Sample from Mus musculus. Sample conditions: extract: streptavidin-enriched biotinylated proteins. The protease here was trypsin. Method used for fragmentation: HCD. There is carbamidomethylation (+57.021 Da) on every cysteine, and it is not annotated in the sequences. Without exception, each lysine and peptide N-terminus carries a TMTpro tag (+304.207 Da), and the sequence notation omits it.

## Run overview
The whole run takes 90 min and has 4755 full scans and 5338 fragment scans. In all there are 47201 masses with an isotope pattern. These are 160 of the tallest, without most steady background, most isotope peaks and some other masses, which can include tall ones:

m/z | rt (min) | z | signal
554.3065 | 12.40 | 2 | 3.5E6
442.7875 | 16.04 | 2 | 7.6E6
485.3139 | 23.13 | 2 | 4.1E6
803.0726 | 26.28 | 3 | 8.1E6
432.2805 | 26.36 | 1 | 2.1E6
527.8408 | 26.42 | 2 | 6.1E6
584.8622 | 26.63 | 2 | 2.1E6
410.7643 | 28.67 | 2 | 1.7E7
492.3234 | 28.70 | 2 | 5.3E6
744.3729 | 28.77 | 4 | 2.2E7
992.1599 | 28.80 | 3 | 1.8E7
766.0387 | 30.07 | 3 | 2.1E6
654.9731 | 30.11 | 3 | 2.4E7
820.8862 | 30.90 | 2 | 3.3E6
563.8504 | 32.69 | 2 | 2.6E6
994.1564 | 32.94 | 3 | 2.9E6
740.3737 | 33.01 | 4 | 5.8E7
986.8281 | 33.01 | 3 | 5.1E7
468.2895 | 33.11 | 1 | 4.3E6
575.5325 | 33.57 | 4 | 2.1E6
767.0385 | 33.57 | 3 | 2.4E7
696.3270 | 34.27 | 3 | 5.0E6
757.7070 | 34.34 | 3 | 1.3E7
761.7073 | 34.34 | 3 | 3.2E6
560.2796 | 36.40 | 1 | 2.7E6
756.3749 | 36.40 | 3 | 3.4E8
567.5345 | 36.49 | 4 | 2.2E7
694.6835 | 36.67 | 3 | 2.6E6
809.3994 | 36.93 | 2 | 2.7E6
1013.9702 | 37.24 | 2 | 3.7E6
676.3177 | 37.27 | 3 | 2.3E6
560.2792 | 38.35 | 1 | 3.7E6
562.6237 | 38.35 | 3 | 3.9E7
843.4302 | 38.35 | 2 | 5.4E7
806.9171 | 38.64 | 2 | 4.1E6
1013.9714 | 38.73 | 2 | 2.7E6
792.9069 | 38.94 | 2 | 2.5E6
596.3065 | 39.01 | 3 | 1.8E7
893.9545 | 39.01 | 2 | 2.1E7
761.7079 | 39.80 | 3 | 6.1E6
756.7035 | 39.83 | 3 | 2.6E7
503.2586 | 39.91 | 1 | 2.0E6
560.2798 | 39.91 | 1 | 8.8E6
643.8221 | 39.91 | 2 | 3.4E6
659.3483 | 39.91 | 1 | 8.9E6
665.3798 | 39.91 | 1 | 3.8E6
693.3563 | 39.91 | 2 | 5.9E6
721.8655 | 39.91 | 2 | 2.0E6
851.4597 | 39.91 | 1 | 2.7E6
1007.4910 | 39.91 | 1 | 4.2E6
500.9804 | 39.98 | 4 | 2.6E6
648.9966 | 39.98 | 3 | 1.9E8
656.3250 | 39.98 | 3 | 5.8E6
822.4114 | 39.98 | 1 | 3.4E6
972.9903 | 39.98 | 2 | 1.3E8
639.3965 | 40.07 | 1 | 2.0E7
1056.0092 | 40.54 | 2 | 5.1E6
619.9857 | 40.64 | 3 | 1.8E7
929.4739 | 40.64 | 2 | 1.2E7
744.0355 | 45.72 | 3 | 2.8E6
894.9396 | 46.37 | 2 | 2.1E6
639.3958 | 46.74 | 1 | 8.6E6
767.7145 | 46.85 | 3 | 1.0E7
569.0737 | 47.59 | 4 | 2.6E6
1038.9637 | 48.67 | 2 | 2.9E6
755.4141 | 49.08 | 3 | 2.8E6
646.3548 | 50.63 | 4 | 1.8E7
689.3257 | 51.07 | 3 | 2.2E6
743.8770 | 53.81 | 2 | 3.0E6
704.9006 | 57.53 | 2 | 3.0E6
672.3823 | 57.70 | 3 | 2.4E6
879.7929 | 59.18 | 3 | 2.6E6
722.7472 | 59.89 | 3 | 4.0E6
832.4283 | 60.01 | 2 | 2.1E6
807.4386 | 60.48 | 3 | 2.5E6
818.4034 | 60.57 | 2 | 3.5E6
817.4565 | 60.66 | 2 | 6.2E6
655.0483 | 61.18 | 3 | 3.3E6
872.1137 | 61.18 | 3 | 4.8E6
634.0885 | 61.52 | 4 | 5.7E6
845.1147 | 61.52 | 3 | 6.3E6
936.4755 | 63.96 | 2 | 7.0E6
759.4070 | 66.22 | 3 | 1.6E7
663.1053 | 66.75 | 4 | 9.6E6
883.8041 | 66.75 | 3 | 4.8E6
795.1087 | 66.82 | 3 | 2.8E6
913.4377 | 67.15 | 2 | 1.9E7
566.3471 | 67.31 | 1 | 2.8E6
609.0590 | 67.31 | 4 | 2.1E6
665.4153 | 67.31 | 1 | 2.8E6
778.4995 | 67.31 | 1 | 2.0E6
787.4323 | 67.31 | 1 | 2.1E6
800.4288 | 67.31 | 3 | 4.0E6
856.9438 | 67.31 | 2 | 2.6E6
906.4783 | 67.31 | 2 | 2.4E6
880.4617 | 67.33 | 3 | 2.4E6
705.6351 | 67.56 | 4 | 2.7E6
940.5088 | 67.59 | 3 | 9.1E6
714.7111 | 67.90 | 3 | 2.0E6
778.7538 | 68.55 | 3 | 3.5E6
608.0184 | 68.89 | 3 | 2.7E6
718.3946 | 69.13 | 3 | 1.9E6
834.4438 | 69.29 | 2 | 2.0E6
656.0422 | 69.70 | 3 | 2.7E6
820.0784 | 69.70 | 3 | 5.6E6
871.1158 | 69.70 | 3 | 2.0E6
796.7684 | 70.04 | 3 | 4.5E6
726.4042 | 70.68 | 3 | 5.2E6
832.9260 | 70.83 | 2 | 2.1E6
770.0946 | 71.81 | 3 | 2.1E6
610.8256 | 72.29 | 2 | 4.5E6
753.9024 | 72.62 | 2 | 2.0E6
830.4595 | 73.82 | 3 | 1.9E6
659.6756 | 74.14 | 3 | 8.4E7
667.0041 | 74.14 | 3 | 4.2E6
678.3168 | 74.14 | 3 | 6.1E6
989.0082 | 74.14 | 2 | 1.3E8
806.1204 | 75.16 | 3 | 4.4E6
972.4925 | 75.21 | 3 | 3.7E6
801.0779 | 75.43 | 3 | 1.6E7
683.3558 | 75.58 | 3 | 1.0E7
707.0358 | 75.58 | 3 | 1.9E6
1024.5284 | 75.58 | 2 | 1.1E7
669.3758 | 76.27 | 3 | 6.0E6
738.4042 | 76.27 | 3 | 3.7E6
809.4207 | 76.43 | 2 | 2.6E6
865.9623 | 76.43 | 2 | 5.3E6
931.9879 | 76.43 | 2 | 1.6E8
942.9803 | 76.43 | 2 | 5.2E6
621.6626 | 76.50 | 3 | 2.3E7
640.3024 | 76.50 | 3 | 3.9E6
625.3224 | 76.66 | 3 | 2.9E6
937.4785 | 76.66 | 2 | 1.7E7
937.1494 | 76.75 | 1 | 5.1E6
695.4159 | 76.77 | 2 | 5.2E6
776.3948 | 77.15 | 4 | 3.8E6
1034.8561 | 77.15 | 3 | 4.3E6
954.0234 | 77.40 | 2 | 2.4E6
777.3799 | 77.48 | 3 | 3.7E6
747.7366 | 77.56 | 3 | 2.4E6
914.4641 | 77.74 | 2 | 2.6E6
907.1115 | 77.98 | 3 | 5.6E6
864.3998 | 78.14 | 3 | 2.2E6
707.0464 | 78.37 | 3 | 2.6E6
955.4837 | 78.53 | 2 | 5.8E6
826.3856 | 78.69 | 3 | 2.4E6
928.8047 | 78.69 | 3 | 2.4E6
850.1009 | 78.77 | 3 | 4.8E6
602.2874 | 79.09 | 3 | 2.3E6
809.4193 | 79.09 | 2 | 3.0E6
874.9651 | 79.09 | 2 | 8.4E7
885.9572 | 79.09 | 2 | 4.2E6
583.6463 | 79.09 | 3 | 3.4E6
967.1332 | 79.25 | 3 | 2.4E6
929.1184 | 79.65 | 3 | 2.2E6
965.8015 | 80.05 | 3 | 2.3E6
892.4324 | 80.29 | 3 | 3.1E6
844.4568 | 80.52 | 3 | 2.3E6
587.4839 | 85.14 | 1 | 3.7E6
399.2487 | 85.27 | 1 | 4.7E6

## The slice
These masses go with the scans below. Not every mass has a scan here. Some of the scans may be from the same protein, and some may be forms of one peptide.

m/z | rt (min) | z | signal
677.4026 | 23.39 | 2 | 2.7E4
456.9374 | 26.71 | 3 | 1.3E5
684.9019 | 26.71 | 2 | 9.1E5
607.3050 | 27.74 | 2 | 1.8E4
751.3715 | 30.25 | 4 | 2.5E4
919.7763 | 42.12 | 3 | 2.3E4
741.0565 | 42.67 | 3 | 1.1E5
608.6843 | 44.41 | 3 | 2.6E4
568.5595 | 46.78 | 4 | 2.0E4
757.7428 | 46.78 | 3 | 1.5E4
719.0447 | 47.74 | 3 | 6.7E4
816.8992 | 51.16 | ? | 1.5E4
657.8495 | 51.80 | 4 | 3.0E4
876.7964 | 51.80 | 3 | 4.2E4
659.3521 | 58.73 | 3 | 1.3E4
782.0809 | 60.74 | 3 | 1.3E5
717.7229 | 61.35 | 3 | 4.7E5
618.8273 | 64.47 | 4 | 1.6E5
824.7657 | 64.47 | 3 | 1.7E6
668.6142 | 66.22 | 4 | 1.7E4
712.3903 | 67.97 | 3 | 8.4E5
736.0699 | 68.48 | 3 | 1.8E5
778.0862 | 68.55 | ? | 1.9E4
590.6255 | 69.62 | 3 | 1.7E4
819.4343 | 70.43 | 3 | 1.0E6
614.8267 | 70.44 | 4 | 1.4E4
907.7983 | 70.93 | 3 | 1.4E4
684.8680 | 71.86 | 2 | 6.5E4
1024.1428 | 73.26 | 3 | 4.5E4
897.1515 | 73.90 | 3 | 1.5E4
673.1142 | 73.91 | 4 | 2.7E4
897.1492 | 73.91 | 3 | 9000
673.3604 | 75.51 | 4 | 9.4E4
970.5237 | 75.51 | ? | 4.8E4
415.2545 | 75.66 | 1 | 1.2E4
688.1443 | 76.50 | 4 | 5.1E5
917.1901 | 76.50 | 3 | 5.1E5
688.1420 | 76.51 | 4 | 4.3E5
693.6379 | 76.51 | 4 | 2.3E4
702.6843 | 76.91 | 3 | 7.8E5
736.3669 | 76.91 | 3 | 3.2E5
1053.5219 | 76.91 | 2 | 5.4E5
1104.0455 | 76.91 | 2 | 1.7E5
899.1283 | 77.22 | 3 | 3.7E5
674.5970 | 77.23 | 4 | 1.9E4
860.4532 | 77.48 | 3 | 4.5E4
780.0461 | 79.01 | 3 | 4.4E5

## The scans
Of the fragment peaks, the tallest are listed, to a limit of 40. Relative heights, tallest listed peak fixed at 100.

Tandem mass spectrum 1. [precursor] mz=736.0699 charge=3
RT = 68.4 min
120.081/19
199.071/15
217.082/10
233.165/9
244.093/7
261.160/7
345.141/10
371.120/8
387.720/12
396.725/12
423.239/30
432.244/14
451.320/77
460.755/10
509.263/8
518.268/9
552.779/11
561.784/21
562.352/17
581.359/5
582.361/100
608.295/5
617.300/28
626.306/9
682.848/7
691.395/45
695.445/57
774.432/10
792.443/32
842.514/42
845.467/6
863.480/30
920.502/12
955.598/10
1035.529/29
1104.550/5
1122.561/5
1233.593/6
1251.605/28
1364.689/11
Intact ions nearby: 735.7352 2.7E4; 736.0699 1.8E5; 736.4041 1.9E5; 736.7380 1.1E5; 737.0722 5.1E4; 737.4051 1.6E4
Plausible peptides:
  ASVETAGDSELFLMK (prob. 99%)
Explained peaks:
mz,ion
120.081,immonium F
199.071,int. SE-H2O
217.082,int. SE
233.165,int. LF-CO
244.093,int. AGD
261.160,int. LF
345.141,int. TAGD
451.320,y1+
562.352,b3+
582.361,y2+
691.395,b4+
695.445,y3+
774.432,b5-H2O+
792.443,b5+
842.514,y4+
845.467,b6-H2O+
863.480,b6+
920.502,b7+
955.598,y5+
1035.529,b8+
1104.550,b9-H2O+
1122.561,b9+
1233.593,b10-H2O+
1251.605,b10+
1364.689,b11+

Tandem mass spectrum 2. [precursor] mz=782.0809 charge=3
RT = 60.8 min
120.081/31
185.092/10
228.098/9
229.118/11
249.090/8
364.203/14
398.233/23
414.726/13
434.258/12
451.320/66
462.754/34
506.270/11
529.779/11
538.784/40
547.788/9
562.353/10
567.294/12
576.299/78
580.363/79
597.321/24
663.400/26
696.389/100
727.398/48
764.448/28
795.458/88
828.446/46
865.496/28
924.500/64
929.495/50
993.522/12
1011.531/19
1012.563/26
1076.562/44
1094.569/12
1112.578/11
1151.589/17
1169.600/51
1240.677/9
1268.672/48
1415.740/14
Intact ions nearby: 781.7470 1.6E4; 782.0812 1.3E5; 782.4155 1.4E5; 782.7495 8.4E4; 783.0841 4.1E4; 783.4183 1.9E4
Plausible peptides:
  EYVVESTGVFTTM[Oxidation]EK (prob. 99%)
Explained peaks:
mz,ion
120.081,immonium F
229.118,int. VE
249.090,int. TM[Oxidation]
364.203,y3++
414.726,y4++
434.258,b1+
451.320,y1+
529.779,y6-H2O++
538.784,y6++
562.353,y2-H2O+
580.363,y2+
597.321,b2+
663.400,y3-CH4SO+
696.389,b3+
727.398,y3+
764.448,y4-CH4SO+
795.458,b4+
828.446,y4+
865.496,y5-CH4SO+
924.500,b5+
929.495,y5+
993.522,b6-H2O+
1011.531,b6+
1012.563,y6-CH4SO+
1076.562,y6+
1094.569,b7-H2O+
1112.578,b7+
1151.589,b8-H2O+
1169.600,b8+
1240.677,a9+
1268.672,b9+
1415.740,b10+

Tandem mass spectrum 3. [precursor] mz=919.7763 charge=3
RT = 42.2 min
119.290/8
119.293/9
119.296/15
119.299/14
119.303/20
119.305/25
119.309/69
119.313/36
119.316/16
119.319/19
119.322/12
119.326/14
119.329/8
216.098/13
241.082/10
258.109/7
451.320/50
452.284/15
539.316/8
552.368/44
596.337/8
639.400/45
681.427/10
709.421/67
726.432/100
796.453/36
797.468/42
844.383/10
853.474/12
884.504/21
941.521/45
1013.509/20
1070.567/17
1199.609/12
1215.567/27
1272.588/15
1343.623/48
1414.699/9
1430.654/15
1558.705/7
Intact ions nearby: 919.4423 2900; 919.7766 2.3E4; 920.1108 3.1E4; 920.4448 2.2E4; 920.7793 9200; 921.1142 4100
Plausible peptides:
  FSGISGCSDGASQEEGSASSTK (prob. 99%)
Explained peaks:
mz,ion
216.098,int. SQ
258.109,int. QE
451.320,y1+
452.284,b1+
539.316,b2+
552.368,y2+
596.337,b3+
639.400,y3+
681.427,a4+
709.421,b4+
726.432,y4+
796.453,b5+
797.468,y5+
853.474,b6+
884.504,y6+
941.521,y7+
1013.509,b7+
1070.567,y8+
1199.609,y9+
1215.567,b9+
1272.588,b10+
1343.623,b11+
1414.699,y11+
1430.654,b12+
1558.705,b13+

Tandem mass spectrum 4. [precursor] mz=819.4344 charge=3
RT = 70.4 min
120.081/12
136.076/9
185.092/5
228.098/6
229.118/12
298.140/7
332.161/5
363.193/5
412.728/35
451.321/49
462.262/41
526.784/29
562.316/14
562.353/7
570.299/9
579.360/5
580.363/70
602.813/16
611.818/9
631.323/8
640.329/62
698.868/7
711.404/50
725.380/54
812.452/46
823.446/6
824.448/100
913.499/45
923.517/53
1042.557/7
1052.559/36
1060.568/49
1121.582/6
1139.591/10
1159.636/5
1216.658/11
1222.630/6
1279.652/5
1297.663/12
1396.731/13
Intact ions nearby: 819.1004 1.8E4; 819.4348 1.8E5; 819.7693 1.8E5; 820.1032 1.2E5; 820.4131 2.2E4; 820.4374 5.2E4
Plausible peptides:
  GAEYVVESTGVFTTMEK (prob. 99%)
Explained peaks:
mz,ion
120.081,immonium F
136.076,immonium Y
229.118,int. VE
451.321,y1+
562.316,b3+
562.353,y2-H2O+
580.363,y2+
711.404,y3+
725.380,b4+
812.452,y4+
824.448,b5+
913.499,y5+
923.517,b6+
1042.557,y6-H2O+
1052.559,b7+
1060.568,y6+
1121.582,b8-H2O+
1139.591,b8+
1159.636,y7+
1216.658,y8+
1222.630,b9-H2O+
1279.652,b10-H2O+
1297.663,b10+
1396.731,b11+

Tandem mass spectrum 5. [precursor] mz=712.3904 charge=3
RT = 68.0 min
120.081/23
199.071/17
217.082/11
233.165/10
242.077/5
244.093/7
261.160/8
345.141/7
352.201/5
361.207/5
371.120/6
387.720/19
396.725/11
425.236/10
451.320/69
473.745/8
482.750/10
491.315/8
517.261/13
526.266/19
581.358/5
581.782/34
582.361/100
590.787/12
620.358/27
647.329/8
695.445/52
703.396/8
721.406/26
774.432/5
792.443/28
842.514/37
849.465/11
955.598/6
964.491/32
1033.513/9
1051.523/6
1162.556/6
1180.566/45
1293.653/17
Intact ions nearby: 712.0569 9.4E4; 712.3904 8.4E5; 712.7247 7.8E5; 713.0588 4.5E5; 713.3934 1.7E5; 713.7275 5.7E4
Relative to scan 1, this peptide measures about 71.04 Da lighter. Shared peaks include that scan's y1+, y2+, y3+, y4+ and y5+. Moved by the same mass: scan 1's b3+ to 491.315 (b2+ here), b4+ to 620.358 (b3+ here), b5+ to 721.406 (b4+ here), b6+ to 792.443 (b5+ here), b7+ to 849.465 (b6+ here).
Plausible peptides:
  SVETAGDSELFLMK (prob. 99%)
Explained peaks:
mz,ion
120.081,immonium F
199.071,int. SE-H2O
217.082,int. SE
233.165,int. LF-CO
244.093,int. AGD
261.160,int. LF
345.141,int. TAGD
451.320,y1+
491.315,b2+
582.361,y2+
620.358,b3+
695.445,y3+
703.396,b4-H2O+
721.406,b4+
774.432,b5-H2O+
792.443,b5+
842.514,y4+
849.465,b6+
955.598,y5+
964.491,b7+
1033.513,b8-H2O+
1051.523,b8+
1162.556,b9-H2O+
1180.566,b9+
1293.653,b10+

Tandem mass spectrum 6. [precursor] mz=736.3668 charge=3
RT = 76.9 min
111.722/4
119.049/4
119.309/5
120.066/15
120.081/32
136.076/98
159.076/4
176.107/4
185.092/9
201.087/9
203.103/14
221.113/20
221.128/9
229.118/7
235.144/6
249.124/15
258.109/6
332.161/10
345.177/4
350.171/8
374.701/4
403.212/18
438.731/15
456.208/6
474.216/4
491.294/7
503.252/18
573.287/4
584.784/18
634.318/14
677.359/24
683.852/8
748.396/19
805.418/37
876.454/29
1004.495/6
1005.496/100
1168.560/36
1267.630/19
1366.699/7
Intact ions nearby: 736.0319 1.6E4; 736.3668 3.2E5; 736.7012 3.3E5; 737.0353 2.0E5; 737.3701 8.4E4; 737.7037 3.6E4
Plausible peptides:
  WGEAGAEYVVESTGVFTT (prob. 99%)
Explained peaks:
mz,ion
120.066,y1+
120.081,immonium F
136.076,immonium Y
159.076,int. TG
201.087,int. EA
203.103,y2-H2O+
221.113,y2+
221.128,int. FT-CO
229.118,int. VE
249.124,int. FT
258.109,int. GEA
345.177,int. STGV
350.171,y3-H2O+
491.294,b1+
677.359,b3+
748.396,b4+
805.418,b5+
876.454,b6+
1005.496,b7+
1168.560,b8+
1267.630,b9+
1366.699,b10+

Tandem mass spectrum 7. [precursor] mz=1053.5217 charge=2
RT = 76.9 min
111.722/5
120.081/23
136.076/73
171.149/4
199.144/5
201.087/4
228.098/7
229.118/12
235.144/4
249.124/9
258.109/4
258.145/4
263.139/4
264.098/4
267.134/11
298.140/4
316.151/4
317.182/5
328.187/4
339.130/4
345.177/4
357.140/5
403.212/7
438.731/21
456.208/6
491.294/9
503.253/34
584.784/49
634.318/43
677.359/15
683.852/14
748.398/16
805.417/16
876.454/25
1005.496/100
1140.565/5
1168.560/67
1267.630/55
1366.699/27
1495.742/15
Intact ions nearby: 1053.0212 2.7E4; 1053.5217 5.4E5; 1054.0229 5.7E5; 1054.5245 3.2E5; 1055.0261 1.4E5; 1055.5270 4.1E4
Against scan 6, this peptide measures about 101.05 Da lighter. The two peak together, so the shorter may have broken off the longer in the ion source. Recurring here: that scan's b3+, b4+, b5+, b6+, b7+, b8+, b9+ and b10+.
Plausible peptides:
  WGEAGAEYVVESTGVFT (prob. 99%)
Explained peaks:
mz,ion
120.081,immonium F
136.076,immonium Y
171.149,int. VV-CO
199.144,int. VV
201.087,int. EA
229.118,int. VE
235.144,int. YV-CO
249.124,y2-H2O+
258.109,int. GEA
258.145,int. TGV
263.139,int. YV
267.134,y2+
298.140,int. VES-H2O
316.151,int. VES
328.187,int. VVE
345.177,int. STGV
491.294,b1+
677.359,b3+
748.398,b4+
805.417,b5+
876.454,b6+
1005.496,b7+
1140.565,a8+
1168.560,b8+
1267.630,b9+
1366.699,b10+
1495.742,b11+

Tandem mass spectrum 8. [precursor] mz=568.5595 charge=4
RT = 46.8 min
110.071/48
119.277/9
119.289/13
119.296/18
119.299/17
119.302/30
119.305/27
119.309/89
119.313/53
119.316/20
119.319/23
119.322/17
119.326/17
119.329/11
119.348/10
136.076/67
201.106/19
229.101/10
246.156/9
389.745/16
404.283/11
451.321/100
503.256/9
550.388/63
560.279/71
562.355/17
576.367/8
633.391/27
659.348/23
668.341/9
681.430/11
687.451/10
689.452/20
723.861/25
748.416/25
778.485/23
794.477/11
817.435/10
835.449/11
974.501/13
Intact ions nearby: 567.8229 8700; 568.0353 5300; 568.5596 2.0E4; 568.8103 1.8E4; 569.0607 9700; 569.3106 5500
Plausible peptides:
  VSAADSTQVDGGTPMVK (prob. 99%)
Explained peaks:
mz,ion
389.745,y4++
404.283,b1+
451.321,y1+
550.388,y2+
562.355,b3+
633.391,b4+
681.430,y3+
748.416,b5+
778.485,y4+
817.435,b6-H2O+
835.449,b6+

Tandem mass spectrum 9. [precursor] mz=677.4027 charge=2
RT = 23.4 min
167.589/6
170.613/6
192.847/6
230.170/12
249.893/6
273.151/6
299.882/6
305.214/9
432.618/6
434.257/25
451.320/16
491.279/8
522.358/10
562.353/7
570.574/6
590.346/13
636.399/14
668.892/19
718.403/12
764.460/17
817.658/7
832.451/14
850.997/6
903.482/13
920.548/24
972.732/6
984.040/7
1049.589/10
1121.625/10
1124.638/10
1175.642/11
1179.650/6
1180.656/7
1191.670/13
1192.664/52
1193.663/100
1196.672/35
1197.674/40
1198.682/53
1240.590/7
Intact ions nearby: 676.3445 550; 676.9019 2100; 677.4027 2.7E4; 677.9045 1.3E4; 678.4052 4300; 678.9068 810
Plausible peptides:
  EGVQNAK (prob. 99%)
Explained peaks:
mz,ion
305.214,whole tag
434.257,b1+
451.320,y1+
491.279,b2+
522.358,y2+
562.353,a3+
590.346,b3+
636.399,y3+
668.892,parent-NH3++
718.403,b4+
764.460,y4+
832.451,b5+
903.482,b6+
920.548,y6+

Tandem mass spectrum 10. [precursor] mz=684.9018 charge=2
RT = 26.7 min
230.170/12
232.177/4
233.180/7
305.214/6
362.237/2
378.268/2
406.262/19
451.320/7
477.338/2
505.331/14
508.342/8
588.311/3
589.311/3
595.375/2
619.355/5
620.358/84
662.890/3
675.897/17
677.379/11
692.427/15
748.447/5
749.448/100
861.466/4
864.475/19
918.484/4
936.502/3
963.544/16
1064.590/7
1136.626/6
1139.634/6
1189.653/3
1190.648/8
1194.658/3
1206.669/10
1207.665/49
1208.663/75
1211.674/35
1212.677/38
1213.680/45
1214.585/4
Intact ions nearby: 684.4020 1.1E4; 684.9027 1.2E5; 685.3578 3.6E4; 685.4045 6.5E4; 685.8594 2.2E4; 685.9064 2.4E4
Plausible peptides:
  TVDGPSGK (prob. 99%)
Explained peaks:
mz,ion
305.214,whole tag
378.268,a1+
406.262,b1+
451.320,y1+
477.338,a2+
505.331,b2+
508.342,y2+
595.375,y3+
620.358,b3+
675.897,parent-H2O++
677.379,b4+
692.427,y4+
749.448,y5+
861.466,b6+
864.475,y6+
918.484,b7+
963.544,y7+

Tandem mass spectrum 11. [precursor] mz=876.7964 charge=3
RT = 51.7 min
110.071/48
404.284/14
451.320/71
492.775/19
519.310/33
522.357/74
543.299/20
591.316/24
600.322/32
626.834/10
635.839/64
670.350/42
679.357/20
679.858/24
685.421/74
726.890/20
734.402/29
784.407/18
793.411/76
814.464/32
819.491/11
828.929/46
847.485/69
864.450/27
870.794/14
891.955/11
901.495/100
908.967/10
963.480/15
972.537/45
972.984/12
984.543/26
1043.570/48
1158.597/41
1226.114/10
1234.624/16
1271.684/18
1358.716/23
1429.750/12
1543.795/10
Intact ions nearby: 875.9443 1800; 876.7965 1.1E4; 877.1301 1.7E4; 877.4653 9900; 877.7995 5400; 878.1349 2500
Plausible peptides:
  VDQSLHTNASLDAASEYAK (prob. 99%)
Explained peaks:
mz,ion
110.071,immonium H
404.284,b1+
451.320,y1+
492.775,b6++
519.310,b2+
522.357,y2+
543.299,b7++
591.316,b8-H2O++
600.322,b8++
626.834,b9-H2O++
635.839,b9++
670.350,b10-H2O++
679.357,b10++
679.858,y10++
685.421,y3+
726.890,b11-H2O++
734.402,b4+
784.407,b12-H2O++
793.411,b12++
814.464,y4+
819.491,a5+
828.929,b13++
847.485,b5+
864.450,b14++
870.794,parent-H2O+++
901.495,y5+
963.480,b16-H2O++
972.537,y6+
984.543,b6+
1043.570,y7+
1158.597,y8+
1271.684,y9+
1358.716,y10+
1429.750,y11+
1543.795,y12+

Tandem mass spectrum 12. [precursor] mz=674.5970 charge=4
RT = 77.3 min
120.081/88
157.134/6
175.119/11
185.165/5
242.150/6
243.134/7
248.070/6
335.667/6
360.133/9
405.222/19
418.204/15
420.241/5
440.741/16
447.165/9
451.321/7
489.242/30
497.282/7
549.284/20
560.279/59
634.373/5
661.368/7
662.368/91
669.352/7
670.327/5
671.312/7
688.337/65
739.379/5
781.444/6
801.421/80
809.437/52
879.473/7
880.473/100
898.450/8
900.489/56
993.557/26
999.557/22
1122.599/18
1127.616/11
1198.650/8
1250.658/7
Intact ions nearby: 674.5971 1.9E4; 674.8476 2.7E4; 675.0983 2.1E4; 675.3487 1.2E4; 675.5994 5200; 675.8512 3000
Plausible peptides:
  DELFALEQSCAQVVLQAANER (prob. 99%)
Explained peaks:
mz,ion
120.081,immonium F
175.119,y1+
242.150,int. LQ
243.134,int. EL
248.070,int. SC
335.667,y6-H2O++
360.133,int. CAQ
418.204,y3+
420.241,b1+
447.165,int. QSCA
489.242,y4+
549.284,b2+
560.279,y5+
634.373,a3+
662.368,b3+
670.327,y6-H2O+
671.312,y6-NH3+
688.337,y6+
781.444,a4+
801.421,y7+
809.437,b4+
880.473,b5+
900.489,y8+
993.557,b6+
999.557,y9+
1122.599,b7+
1127.616,y10+
1198.650,y11+
1250.658,b8+

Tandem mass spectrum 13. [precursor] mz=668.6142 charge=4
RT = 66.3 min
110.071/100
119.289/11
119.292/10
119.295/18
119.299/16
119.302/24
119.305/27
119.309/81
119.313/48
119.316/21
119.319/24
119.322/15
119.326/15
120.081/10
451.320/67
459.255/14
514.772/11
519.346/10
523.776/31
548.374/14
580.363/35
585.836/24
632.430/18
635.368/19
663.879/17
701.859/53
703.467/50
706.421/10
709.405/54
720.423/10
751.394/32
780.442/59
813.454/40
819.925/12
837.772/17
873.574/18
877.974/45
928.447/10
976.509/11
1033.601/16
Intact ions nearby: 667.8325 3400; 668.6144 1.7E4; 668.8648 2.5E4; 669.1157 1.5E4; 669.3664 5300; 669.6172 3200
Plausible peptides:
  TLLALGCHVGIADEHAEEK (prob. 99%)
Explained peaks:
mz,ion
110.071,immonium H
451.320,y1+
459.255,y5++
514.772,y6-H2O++
519.346,b2+
523.776,y6++
580.363,y2+
585.836,b8++
632.430,b3+
635.368,b9++
663.879,b10++
701.859,y10++
703.467,b4+
709.405,y3+
720.423,b11++
751.394,y11++
780.442,y4+
813.454,b13++
819.925,y12++
873.574,b6+
877.974,b14++
928.447,y14++
1033.601,b7+

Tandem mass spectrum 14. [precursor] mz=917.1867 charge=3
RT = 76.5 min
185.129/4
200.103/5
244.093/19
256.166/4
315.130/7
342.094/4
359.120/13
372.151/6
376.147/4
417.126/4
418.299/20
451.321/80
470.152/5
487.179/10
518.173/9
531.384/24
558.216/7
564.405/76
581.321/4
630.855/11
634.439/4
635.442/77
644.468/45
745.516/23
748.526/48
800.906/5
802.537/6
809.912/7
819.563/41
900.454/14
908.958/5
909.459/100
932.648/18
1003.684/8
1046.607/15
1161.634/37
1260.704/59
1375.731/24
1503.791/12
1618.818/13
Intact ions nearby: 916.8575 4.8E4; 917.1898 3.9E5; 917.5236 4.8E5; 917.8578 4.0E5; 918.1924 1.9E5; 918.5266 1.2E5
Plausible peptides:
  IIITGDEDVDQDQALALAIK (prob. 99%)
Explained peaks:
mz,ion
185.129,int. AL
200.103,int. QA
244.093,int. DQ
256.166,int. ALA
315.130,int. DQA
359.120,int. DQD
372.151,int. QDQ
417.126,int. GDED
418.299,b1+
451.321,y1+
487.179,int. DQDQ
531.384,b2+
564.405,y2+
635.442,y3+
644.468,b3+
745.516,b4+
748.526,y4+
802.537,b5+
819.563,y5+
932.648,y6+
1003.684,y7+
1046.607,b7+
1161.634,b8+
1260.704,b9+
1375.731,b10+
1503.791,b11+
1618.818,b12+

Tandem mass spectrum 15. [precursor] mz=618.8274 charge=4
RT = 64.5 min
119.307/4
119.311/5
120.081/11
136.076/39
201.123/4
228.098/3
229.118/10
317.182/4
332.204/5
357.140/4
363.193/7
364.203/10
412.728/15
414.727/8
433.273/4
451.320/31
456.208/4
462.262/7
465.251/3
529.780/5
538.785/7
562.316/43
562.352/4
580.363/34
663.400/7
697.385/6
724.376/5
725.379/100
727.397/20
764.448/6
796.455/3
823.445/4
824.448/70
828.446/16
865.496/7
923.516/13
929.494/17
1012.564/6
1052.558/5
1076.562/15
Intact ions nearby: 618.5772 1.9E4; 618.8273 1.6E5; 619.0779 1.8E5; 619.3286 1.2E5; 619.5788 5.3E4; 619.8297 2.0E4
Relative to scan 4, this peptide measures about 16.00 Da heavier. The peaks in common include that scan's b3+, b4+, b5+, b6+, b7+, y1+ and y2+. Moved by the same mass: that scan's y3+ to 727.397, y4+ to 828.446, y5+ to 929.494, y6+ to 1076.562.
Plausible peptides:
  GAEYVVESTGVFTTM[Oxidation]EK (prob. 99%)
Explained peaks:
mz,ion
120.081,immonium F
136.076,immonium Y
201.123,int. VE-CO
229.118,int. VE
332.204,y3-CH4SO++
364.203,y3++
414.727,y4++
433.273,b2+
451.320,y1+
465.251,y5++
529.780,y6-H2O++
538.785,y6++
562.316,b3+
562.352,y2-H2O+
580.363,y2+
663.400,y3-CH4SO+
697.385,a4+
725.379,b4+
727.397,y3+
764.448,y4-CH4SO+
796.455,a5+
824.448,b5+
828.446,y4+
865.496,y5-CH4SO+
923.516,b6+
929.494,y5+
1012.564,y6-CH4SO+
1052.558,b7+
1076.562,y6+

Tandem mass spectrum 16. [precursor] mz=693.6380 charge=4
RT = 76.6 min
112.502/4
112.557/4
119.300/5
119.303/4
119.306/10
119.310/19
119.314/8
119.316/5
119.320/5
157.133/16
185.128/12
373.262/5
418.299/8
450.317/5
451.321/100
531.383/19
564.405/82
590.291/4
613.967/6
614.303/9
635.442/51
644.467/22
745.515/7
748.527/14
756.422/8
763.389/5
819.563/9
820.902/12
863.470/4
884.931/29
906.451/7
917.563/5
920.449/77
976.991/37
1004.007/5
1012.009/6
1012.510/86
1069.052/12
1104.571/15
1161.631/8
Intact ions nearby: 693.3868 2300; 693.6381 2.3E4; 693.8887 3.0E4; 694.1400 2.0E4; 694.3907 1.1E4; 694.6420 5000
Relative to scan 14, this peptide measures about 21.98 Da heavier. Recurring here: scan 14's b3+, b4+, b8+, y1+, y2+, y3+, y4+ and y5+.
Plausible peptides:
  IIITGDEDVDQDQALALAIK plus a sodium ion in place of a proton (+21.982 Da), site not determined (prob. 90%)
Explained peaks:
mz,ion
157.133,int. AL-CO
185.128,int. AL
418.299,b1+
451.321,y1+
531.383,b2+
564.405,y2+
635.442,y3+
644.467,b3+
745.515,b4+
748.527,y4+
756.422,y11++
819.563,y5+
863.470,y13++
917.563,b6+
976.991,y15-NH3++
1161.631,b8+

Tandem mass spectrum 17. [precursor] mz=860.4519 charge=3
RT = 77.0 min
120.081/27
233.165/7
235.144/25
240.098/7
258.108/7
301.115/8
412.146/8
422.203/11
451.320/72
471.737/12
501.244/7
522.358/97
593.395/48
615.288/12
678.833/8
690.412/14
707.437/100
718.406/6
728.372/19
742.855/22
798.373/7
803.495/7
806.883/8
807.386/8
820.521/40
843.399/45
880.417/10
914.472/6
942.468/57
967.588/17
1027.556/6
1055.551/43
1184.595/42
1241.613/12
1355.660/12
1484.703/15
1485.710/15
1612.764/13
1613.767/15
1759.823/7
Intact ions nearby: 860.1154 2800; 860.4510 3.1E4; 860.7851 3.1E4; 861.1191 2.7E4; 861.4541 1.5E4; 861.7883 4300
Plausible peptides:
  RISADFEVGDSMASEEVK at M+1 (prob. 40%)
  GTYGSHGLEIVMLSFHGSRAR (prob. 20%)
More than one sequence is compatible with the scan.
Explained peaks, taking the likeliest candidate:
mz,ion
120.081,immonium F
451.320,y1+
678.833,y10++
728.372,y11++
798.373,b12-NH3++
1184.595,y8+
1612.764,b12+
1613.767,b12+ iso1

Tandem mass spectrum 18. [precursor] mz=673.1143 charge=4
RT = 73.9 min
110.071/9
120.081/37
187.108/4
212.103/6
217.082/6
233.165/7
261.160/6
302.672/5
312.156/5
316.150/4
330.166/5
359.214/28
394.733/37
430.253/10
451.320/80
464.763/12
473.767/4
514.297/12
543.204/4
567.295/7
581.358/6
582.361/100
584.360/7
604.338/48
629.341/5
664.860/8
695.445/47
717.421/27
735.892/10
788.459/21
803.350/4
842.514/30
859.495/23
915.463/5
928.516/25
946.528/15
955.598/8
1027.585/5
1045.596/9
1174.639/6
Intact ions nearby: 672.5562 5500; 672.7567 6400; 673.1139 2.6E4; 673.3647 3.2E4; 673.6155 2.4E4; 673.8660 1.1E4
Against scan 1, the neutral mass is about 483.24 Da heavier. Shared peaks include scan 1's y1+, y2+, y3+, y4+ and y5+. Shifted by that mass: that scan's b3+ to 1045.596 (b8+ here), b4+ to 1174.639 (b9+ here).
Plausible peptides:
  NGQLAASVETAGDSELFLMK (prob. 99%)
Explained peaks:
mz,ion
120.081,immonium F
187.108,int. SV
217.082,int. SE
233.165,int. LF-CO
261.160,int. LF
312.156,int. VET-H2O
316.150,int. SVE
330.166,int. VET
451.320,y1+
582.361,y2+
604.338,b3+
695.445,y3+
717.421,b4+
788.459,b5+
842.514,y4+
859.495,b6+
928.516,b7-H2O+
946.528,b7+
955.598,y5+
1027.585,b8-H2O+
1045.596,b8+
1174.639,b9+

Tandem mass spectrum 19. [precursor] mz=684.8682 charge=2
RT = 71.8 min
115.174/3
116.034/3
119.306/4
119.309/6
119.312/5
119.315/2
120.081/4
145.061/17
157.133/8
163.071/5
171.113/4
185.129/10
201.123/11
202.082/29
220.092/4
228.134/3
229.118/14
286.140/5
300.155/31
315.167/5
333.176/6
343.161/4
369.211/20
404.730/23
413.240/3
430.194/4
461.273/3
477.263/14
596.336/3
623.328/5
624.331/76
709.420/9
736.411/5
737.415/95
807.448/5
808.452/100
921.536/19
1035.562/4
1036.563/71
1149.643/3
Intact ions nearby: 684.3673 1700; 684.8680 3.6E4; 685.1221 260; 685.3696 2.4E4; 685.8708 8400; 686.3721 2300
Plausible peptides:
  GDFIALDLGGS (prob. 99%)
Explained peaks:
mz,ion
120.081,immonium F
145.061,y2-H2O+
157.133,int. IA-CO
163.071,y2+
171.113,int. LG
185.129,int. IA
201.123,int. LD-CO
202.082,y3-H2O+
220.092,y3+
228.134,int. LGG
229.118,int. LD
286.140,int. DLG
300.155,int. ALD
315.167,y4-H2O+
333.176,y4+
343.161,int. DLGG
413.240,int. IALD
430.194,y5-H2O+
477.263,b2+
596.336,a3+
624.331,b3+
709.420,a4+
737.415,b4+
808.452,b5+
921.536,b6+
1036.563,b7+
1149.643,b8+

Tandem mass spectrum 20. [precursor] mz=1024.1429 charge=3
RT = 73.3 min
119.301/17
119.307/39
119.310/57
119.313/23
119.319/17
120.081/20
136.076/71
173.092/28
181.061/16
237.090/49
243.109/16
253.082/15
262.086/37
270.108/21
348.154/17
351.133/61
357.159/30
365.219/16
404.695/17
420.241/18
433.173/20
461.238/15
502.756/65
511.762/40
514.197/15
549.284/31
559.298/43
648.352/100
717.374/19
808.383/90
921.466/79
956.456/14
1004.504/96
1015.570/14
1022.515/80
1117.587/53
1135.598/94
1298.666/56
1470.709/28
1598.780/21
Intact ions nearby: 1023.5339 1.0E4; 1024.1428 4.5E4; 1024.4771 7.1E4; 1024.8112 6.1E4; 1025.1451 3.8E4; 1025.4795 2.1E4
Plausible peptides:
  DEVCLTLYGDGAANQGQIFEAYNM[Oxidation]A (prob. 99%)
Explained peaks:
mz,ion
120.081,immonium F
136.076,immonium Y
173.092,y2-CH4SO+
237.090,y2+
243.109,int. NQ
262.086,int. NM[Oxidation]
348.154,int. FEA
351.133,y3+
420.241,b1+
461.238,int. IFEA
514.197,y4+
549.284,b2+
648.352,b3+
808.383,b4+
921.466,b5+
1004.504,b6-H2O+
1022.515,b6+
1117.587,b7-H2O+
1135.598,b7+
1298.666,b8+
1470.709,b10+
1598.780,b12+

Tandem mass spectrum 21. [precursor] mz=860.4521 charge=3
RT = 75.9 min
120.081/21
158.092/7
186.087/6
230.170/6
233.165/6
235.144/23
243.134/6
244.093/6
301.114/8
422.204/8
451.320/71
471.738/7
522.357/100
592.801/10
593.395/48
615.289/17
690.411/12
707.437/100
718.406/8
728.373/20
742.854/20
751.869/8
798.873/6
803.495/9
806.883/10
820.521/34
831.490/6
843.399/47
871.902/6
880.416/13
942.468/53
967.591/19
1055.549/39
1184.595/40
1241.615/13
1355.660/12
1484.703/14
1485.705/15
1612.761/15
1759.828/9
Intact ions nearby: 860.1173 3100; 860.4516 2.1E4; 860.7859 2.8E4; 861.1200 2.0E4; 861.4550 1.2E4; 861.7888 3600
Plausible peptides:
  GTYGSHGLEIVMLSFHGSRAR (prob. 30%)
  RISADFEVGDSMASEEVK at M+1 (prob. 20%)
More than one sequence is compatible with the scan.
Explained peaks, taking the likeliest candidate:
mz,ion
120.081,immonium F
158.092,y1-NH3+

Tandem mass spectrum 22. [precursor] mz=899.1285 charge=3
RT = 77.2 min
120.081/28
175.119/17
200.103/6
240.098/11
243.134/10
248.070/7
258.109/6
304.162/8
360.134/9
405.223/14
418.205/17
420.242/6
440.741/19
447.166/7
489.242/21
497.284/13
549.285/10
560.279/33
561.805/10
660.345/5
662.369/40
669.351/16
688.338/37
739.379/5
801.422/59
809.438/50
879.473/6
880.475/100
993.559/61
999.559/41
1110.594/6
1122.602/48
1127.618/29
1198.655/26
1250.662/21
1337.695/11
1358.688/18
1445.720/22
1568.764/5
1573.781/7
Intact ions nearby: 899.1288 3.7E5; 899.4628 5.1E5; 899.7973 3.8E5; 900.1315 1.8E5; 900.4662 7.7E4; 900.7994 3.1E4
The same neutral mass as scan 12, at another charge and at about the same time. Recurring here: scan 12's y3+, y4+, y5+, y6+, y7+, y9+, y10+ and y11+.
Plausible peptides:
  DELFALEQSCAQVVLQAANER (prob. 99%)
Explained peaks:
mz,ion
120.081,immonium F
175.119,y1+
200.103,int. AQ
240.098,int. EQ-H2O
243.134,int. EL
248.070,int. SC
258.109,int. EQ
304.162,y2+
360.134,int. CAQ
418.205,y3+
420.242,b1+
447.166,int. QSCA
489.242,y4+
549.285,b2+
560.279,y5+
662.369,b3+
688.338,y6+
801.422,y7+
809.438,b4+
880.475,b5+
993.559,b6+
999.559,y9+
1110.594,y10-NH3+
1122.602,b7+
1127.618,y10+
1198.655,y11+
1250.662,b8+
1337.695,b9+
1358.688,y12+
1445.720,y13+
1568.764,b11+
1573.781,y14+

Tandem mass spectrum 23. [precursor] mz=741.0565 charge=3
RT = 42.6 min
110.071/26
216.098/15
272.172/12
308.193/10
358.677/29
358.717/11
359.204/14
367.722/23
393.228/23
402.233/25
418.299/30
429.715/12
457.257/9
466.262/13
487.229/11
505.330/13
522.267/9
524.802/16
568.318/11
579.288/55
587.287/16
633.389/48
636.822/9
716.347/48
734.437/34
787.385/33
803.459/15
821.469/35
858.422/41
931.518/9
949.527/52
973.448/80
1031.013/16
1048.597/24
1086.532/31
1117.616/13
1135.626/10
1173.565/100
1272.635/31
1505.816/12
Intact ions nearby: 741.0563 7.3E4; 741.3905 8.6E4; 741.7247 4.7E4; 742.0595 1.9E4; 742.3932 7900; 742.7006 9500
Plausible peptides:
  ISQTSQVSIDAAHGYSPR (prob. 99%)
Explained peaks:
mz,ion
110.071,immonium H
216.098,int. SQ
272.172,y2+
358.677,y6++
359.204,y3+
418.299,b1+
429.715,y8++
487.229,y9++
505.330,b2+
522.267,y4+
579.288,y5+
587.287,y11++
633.389,b3+
636.822,y12++
716.347,y6+
734.437,b4+
787.385,y7+
803.459,b5-H2O+
821.469,b5+
858.422,y8+
931.518,b6-H2O+
949.527,b6+
973.448,y9+
1048.597,b7+
1086.532,y10+
1117.616,b8-H2O+
1135.626,b8+
1173.565,y11+
1272.635,y12+
1505.816,b12+

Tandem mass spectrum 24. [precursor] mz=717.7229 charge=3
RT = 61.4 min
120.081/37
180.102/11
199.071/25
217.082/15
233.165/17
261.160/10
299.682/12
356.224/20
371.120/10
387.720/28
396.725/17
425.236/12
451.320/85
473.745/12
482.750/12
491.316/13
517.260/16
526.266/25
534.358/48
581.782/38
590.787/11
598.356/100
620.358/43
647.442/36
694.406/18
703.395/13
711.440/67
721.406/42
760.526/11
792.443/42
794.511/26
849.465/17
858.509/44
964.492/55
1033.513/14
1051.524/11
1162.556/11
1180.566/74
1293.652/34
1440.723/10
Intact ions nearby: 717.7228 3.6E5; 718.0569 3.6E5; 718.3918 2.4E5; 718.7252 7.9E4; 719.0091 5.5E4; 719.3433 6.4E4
Relative to scan 5, this peptide measures about 16.00 Da heavier. The peaks in common include scan 5's b4+, b5+, b6+, b7+, b8+, b9+, b10+ and y1+. Moved by the same mass: that scan's y2+ to 598.356, y3+ to 711.440, y4+ to 858.509.
Plausible peptides:
  SVETAGDSELFLM[Oxidation]K (prob. 99%)
Explained peaks:
mz,ion
120.081,immonium F
199.071,int. SE-H2O
217.082,int. SE
233.165,int. LF-CO
261.160,int. LF
299.682,y2++
356.224,y3++
451.320,y1+
491.316,b2+
534.358,y2-CH4SO+
598.356,y2+
620.358,b3+
647.442,y3-CH4SO+
703.395,b4-H2O+
711.440,y3+
721.406,b4+
792.443,b5+
794.511,y4-CH4SO+
849.465,b6+
858.509,y4+
964.492,b7+
1033.513,b8-H2O+
1051.524,b8+
1162.556,b9-H2O+
1180.566,b9+
1293.652,b10+
1440.723,b11+

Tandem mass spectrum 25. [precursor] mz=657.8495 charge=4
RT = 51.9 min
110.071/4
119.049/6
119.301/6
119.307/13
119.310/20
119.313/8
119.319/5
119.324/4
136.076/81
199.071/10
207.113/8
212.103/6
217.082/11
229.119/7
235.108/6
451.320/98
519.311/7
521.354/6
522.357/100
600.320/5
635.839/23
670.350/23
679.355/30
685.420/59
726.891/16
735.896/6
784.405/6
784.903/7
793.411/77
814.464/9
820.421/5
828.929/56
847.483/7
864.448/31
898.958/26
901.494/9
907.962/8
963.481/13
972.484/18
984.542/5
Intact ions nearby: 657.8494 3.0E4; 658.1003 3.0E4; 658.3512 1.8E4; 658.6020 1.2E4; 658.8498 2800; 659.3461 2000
Same neutral mass as scan 11, at another charge and at about the same time. The peaks in common include that scan's b12++, b13++, b14++, y1+, y2+, y3+, y4+ and y5+.
Plausible peptides:
  VDQSLHTNASLDAASEYAK (prob. 99%)
Explained peaks:
mz,ion
110.071,immonium H
136.076,immonium Y
199.071,int. SE-H2O
207.113,int. YA-CO
217.082,int. SE
229.119,int. LD
235.108,int. YA
451.320,y1+
519.311,b2+
522.357,y2+
600.320,b8++
635.839,b9++
670.350,b10-H2O++
679.355,b10++
685.420,y3+
726.891,b11-H2O++
735.896,b11++
784.405,b12-H2O++
784.903,b12-NH3++
793.411,b12++
814.464,y4+
820.421,b13-NH3++
828.929,b13++
847.483,b5+
864.448,b14++
898.958,b15-H2O++
901.494,y5+
907.962,b15++
963.481,b16-H2O++
972.484,b16++
984.542,b6+

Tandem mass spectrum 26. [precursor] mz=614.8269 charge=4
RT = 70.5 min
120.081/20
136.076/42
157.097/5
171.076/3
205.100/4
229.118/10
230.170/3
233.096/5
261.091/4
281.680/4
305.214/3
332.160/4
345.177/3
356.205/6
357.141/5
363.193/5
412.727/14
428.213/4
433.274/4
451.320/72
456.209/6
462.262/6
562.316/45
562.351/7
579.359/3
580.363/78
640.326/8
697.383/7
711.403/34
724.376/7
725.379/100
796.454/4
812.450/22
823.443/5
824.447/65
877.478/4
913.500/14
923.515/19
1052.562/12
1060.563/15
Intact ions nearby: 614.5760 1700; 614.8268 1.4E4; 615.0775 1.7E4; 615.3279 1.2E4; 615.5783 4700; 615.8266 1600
The same neutral mass as scan 4, in a different charge state and at about the same time. Recurring here: scan 4's b6+, b7+, y1+, y2+, y3+, y4+, y5+ and y6+.
Plausible peptides:
  GAEYVVESTGVFTTMEK (prob. 99%)
Explained peaks:
mz,ion
120.081,immonium F
136.076,immonium Y
157.097,int. GV
205.100,int. TM-CO
229.118,int. VE
233.096,int. TM
261.091,int. ME
281.680,y2-H2O++
305.214,whole tag
345.177,int. STGV
356.205,y3++
433.274,b2+
451.320,y1+
562.316,b3+
562.351,y2-H2O+
580.363,y2+
697.383,a4+
711.403,y3+
725.379,b4+
796.454,a5+
812.450,y4+
824.447,b5+
913.500,y5+
923.515,b6+
1052.562,b7+
1060.563,y6+

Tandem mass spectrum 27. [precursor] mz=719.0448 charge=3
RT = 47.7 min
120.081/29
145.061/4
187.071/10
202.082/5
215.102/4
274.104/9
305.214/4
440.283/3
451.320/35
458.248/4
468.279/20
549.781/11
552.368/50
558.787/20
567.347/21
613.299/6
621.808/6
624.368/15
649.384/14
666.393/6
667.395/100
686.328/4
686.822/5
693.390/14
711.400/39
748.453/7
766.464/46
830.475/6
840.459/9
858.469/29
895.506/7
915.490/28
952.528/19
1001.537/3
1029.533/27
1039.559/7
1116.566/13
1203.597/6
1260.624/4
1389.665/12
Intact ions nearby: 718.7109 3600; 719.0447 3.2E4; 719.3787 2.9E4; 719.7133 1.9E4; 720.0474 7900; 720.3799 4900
Plausible peptides:
  YVGSFGNSSGEVDTK (prob. 99%)
Explained peaks:
mz,ion
120.081,immonium F
145.061,int. GS
187.071,int. GE
202.082,int. NS
215.102,int. VD
274.104,int. SGE
305.214,whole tag
440.283,a1+
451.320,y1+
468.279,b1+
552.368,y2+
567.347,b2+
624.368,b3+
649.384,y3-H2O+
667.395,y3+
693.390,b4-H2O+
711.400,b4+
748.453,y4-H2O+
766.464,y4+
830.475,a5+
840.459,b5-H2O+
858.469,b5+
895.506,y5+
915.490,b6+
952.528,y6+
1001.537,a7+
1029.533,b7+
1039.559,y7+
1116.566,b8+
1203.597,b9+
1260.624,b10+
1389.665,b11+

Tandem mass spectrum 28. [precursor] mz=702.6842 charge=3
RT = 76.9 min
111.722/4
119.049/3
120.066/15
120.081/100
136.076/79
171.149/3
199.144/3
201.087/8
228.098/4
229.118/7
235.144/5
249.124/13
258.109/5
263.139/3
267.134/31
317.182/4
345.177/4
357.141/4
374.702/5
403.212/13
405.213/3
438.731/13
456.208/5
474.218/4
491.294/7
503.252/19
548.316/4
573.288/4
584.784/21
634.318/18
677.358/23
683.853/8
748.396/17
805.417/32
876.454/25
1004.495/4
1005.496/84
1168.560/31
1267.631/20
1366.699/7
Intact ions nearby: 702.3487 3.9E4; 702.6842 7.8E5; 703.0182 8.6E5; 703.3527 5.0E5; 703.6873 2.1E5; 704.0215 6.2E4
The same neutral mass as scan 7, at another charge and at about the same time. Recurring here: scan 7's b4+, b5+, b6+, b7+, b8+, b9+, b10+ and y2+.
Plausible peptides:
  WGEAGAEYVVESTGVFT (prob. 99%)
Explained peaks:
mz,ion
120.066,y1+
120.081,immonium F
136.076,immonium Y
171.149,int. VV-CO
199.144,int. VV
201.087,int. EA
229.118,int. VE
235.144,int. YV-CO
249.124,y2-H2O+
258.109,int. GEA
263.139,int. YV
267.134,y2+
345.177,int. STGV
405.213,y4-H2O+
491.294,b1+
548.316,b2+
677.358,b3+
748.396,b4+
805.417,b5+
876.454,b6+
1005.496,b7+
1168.560,b8+
1267.631,b9+
1366.699,b10+

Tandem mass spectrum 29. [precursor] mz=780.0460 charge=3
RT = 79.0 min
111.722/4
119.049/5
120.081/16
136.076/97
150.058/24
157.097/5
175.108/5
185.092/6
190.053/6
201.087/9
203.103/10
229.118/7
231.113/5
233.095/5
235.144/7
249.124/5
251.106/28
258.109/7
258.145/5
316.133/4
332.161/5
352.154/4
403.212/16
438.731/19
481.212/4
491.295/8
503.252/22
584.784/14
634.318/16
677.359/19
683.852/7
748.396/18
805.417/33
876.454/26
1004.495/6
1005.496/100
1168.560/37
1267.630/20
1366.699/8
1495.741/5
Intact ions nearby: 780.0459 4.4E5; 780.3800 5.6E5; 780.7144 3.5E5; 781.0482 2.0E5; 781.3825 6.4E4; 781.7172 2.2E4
Relative to scan 6, this peptide measures about 131.04 Da heavier. Recurring here: that scan's b3+, b4+, b5+, b6+, b7+, b8+, b9+ and b10+. Shifted by that mass: scan 6's y1+ to 251.106 (y2+ here), y2+ to 352.154 (y3+ here).
Plausible peptides:
  WGEAGAEYVVESTGVFTTM (prob. 99%)
Explained peaks:
mz,ion
120.081,immonium F
136.076,immonium Y
150.058,y1+
157.097,int. GV
175.108,int. TT-CO
185.092,int. TT-H2O
201.087,int. EA
203.103,int. TT
229.118,int. VE
231.113,int. FT-H2O
233.095,y2-H2O+
249.124,int. FT
251.106,y2+
258.109,int. GEA
258.145,int. TGV
352.154,y3+
481.212,y4-H2O+
491.295,b1+
677.359,b3+
748.396,b4+
805.417,b5+
876.454,b6+
1005.496,b7+
1168.560,b8+
1267.630,b9+
1366.699,b10+
1495.741,b11+

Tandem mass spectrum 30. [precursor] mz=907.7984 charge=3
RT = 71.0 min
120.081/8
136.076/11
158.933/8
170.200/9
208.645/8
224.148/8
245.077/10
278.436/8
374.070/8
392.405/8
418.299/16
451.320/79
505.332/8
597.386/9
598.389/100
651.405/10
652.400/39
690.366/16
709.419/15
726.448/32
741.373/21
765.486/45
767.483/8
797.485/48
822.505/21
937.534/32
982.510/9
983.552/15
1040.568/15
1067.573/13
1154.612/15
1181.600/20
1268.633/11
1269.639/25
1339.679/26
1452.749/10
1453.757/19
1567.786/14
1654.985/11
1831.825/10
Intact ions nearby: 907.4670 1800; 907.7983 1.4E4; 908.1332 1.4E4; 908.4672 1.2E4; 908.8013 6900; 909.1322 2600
Plausible peptides:
  ISFLGDEDSALDNGGEAQFK (prob. 99%)
Explained peaks:
mz,ion
120.081,immonium F
245.077,int. DE
418.299,b1+
451.320,y1+
505.332,b2+
598.389,y2+
652.400,b3+
709.419,y3-NH3+
726.448,y3+
765.486,b4+
797.485,y4+
822.505,b5+
937.534,b6+
983.552,y6+
1040.568,y7+
1154.612,y8+
1181.600,b8+
1268.633,b9+
1269.639,y9+
1339.679,b10+
1452.749,b11+
1453.757,y11+
1567.786,b12+

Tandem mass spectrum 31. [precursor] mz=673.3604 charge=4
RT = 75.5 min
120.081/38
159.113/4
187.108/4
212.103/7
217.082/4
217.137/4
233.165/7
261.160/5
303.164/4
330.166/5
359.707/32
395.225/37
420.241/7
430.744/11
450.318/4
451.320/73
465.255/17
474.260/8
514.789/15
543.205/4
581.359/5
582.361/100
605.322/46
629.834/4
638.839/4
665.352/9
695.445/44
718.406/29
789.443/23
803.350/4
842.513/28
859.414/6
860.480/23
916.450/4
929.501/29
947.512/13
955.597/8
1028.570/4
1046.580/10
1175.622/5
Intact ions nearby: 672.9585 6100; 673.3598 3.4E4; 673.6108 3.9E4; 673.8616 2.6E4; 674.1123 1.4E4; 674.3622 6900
Relative to scan 18, the neutral mass is about 0.98 Da heavier. Recurring here: that scan's y1+, y2+, y3+, y4+ and y5+. Shifted by that mass: scan 18's b3+ to 605.322, b4+ to 718.406, b5+ to 789.443, b6+ to 860.480, b7+ to 947.512.
Plausible peptides:
  N[Deamidated]GQLAASVETAGDSELFLMK (prob. 99%)
Explained peaks:
mz,ion
120.081,immonium F
159.113,int. SV-CO
187.108,int. SV
217.082,int. SE
233.165,int. LF-CO
261.160,int. LF
330.166,int. VET
420.241,b1+
451.320,y1+
582.361,y2+
605.322,b3+
695.445,y3+
718.406,b4+
789.443,b5+
842.513,y4+
860.480,b6+
929.501,b7-H2O+
947.512,b7+
955.597,y5+
1028.570,b8-H2O+
1046.580,b8+
1175.622,b9+

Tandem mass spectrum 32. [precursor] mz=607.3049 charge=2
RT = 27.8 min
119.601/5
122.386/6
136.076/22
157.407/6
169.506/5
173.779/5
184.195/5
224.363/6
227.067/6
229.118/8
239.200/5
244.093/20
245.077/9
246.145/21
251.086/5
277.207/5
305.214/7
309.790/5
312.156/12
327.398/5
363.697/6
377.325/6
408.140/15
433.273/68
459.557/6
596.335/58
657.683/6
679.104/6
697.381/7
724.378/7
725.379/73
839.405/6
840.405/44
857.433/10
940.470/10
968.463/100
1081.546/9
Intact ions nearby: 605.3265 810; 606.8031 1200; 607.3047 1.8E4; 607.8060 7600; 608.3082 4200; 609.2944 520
Plausible peptides:
  QYEDQLN (prob. 99%)
Explained peaks:
mz,ion
136.076,immonium Y
227.067,int. ED-H2O
229.118,y2-NH3+
244.093,int. DQ
245.077,int. ED
246.145,y2+
305.214,whole tag
408.140,int. YED
433.273,b1+
596.335,b2+
697.381,a3+
725.379,b3+
840.405,b4+
940.470,a5+
968.463,b5+
1081.546,b6+

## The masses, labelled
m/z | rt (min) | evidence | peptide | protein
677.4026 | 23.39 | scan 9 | EGVQNAK | Hk1
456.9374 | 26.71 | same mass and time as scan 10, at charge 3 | TVDGPSGK | Gapdh
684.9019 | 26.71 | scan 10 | TVDGPSGK | Gapdh
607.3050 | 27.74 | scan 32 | QYEDQLN | Ryr2
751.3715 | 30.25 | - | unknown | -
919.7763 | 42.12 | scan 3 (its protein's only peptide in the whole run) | FSGISGCSDGASQEEGSASSTK | Rictor (rests on one peptide)
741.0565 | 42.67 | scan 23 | ISQTSQVSIDAAHGYSPR | Ryr2
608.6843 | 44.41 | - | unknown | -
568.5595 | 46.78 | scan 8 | VSAADSTQVDGGTPMVK | Epb41l1
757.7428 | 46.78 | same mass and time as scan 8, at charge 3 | VSAADSTQVDGGTPMVK | Epb41l1
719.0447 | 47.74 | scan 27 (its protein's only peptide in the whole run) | YVGSFGNSSGEVDTK | Cwf19l1 (rests on one peptide)
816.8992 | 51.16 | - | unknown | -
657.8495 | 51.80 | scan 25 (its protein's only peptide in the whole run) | VDQSLHTNASLDAASEYAK | Nln (rests on one peptide)
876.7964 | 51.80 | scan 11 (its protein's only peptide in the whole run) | VDQSLHTNASLDAASEYAK | Nln (rests on one peptide)
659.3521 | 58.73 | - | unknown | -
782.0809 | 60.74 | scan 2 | EYVVESTGVFTTM[Oxidation]EK | Gapdh
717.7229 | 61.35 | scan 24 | SVETAGDSELFLM[Oxidation]K | Fscn1
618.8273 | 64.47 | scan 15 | GAEYVVESTGVFTTM[Oxidation]EK | Gapdh
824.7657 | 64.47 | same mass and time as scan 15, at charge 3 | GAEYVVESTGVFTTM[Oxidation]EK | Gapdh
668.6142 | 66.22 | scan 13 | TLLALGCHVGIADEHAEEK | Ryr2
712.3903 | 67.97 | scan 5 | SVETAGDSELFLMK | Fscn1
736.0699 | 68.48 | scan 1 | ASVETAGDSELFLMK | Fscn1
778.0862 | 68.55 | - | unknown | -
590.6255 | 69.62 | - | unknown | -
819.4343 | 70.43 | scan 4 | GAEYVVESTGVFTTMEK | Gapdh
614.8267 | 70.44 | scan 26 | GAEYVVESTGVFTTMEK | Gapdh
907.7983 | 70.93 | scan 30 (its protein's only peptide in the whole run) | ISFLGDEDSALDNGGEAQFK | Mtmr12 (rests on one peptide)
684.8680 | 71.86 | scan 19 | GDFIALDLGGS | Hk1
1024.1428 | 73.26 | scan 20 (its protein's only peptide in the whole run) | DEVCLTLYGDGAANQGQIFEAYNM[Oxidation]A | Pdha1 (rests on one peptide)
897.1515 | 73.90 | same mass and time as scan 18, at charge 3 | NGQLAASVETAGDSELFLMK | Fscn1
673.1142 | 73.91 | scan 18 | NGQLAASVETAGDSELFLMK | Fscn1
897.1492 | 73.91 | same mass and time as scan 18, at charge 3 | NGQLAASVETAGDSELFLMK | Fscn1
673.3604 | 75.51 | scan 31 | N[Deamidated]GQLAASVETAGDSELFLMK | Fscn1
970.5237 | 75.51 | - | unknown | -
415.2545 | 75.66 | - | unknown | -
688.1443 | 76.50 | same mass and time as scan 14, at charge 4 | IIITGDEDVDQDQALALAIK | Epb41l1
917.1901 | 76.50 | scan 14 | IIITGDEDVDQDQALALAIK | Epb41l1
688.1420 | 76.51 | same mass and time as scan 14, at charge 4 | IIITGDEDVDQDQALALAIK | Epb41l1
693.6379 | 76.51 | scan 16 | IIITGDEDVDQDQALALAIK plus a sodium ion in place of a proton (+21.982 Da), site not determined | Epb41l1
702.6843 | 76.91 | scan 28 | WGEAGAEYVVESTGVFT | Gapdh
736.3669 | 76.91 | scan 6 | WGEAGAEYVVESTGVFTT | Gapdh
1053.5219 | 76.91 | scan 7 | WGEAGAEYVVESTGVFT | Gapdh
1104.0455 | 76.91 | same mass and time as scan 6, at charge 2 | WGEAGAEYVVESTGVFTT | Gapdh
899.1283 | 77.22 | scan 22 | DELFALEQSCAQVVLQAANER | Fscn1
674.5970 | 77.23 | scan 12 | DELFALEQSCAQVVLQAANER | Fscn1
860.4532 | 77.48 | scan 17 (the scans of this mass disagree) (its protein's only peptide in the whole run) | RISADFEVGDSMASEEVK at M+1 (only a guess) | Cog4, if the peptide is right (rests on one peptide)
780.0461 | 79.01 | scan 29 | WGEAGAEYVVESTGVFTTM | Gapdh

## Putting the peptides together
- Scans 1, 5, 12, 18, 22, 24 and 31: 4 peptides of Fascin (Fscn1, Q61553). These scans cover residues 251-271 and 360-379 of its 493 residues.
- Scans 2, 4, 6, 7, 10, 15, 26, 28 and 29: 6 peptides of Glyceraldehyde-3-phosphate dehydrogenase (Gapdh, P16858). These scans cover residues 85-105 and 185-192 of its 333 residues.
- Scans 8, 14 and 16: 2 peptides of Band 4.1-like protein 1 (Epb41l1, Q9Z2H5). These scans cover residues 720-736 and 826-845 of its 879 residues.
- Scans 9 and 19: 2 peptides of Hexokinase-1 (Hk1, P17710). These scans cover residues 134-144 and 403-409 of its 974 residues.
- Scans 13, 23 and 32: 3 peptides of Ryanodine receptor 2 (Ryr2, E9Q401). These scans cover residues 942-960, 2806-2823 and 4960-4966 of its 4966 residues.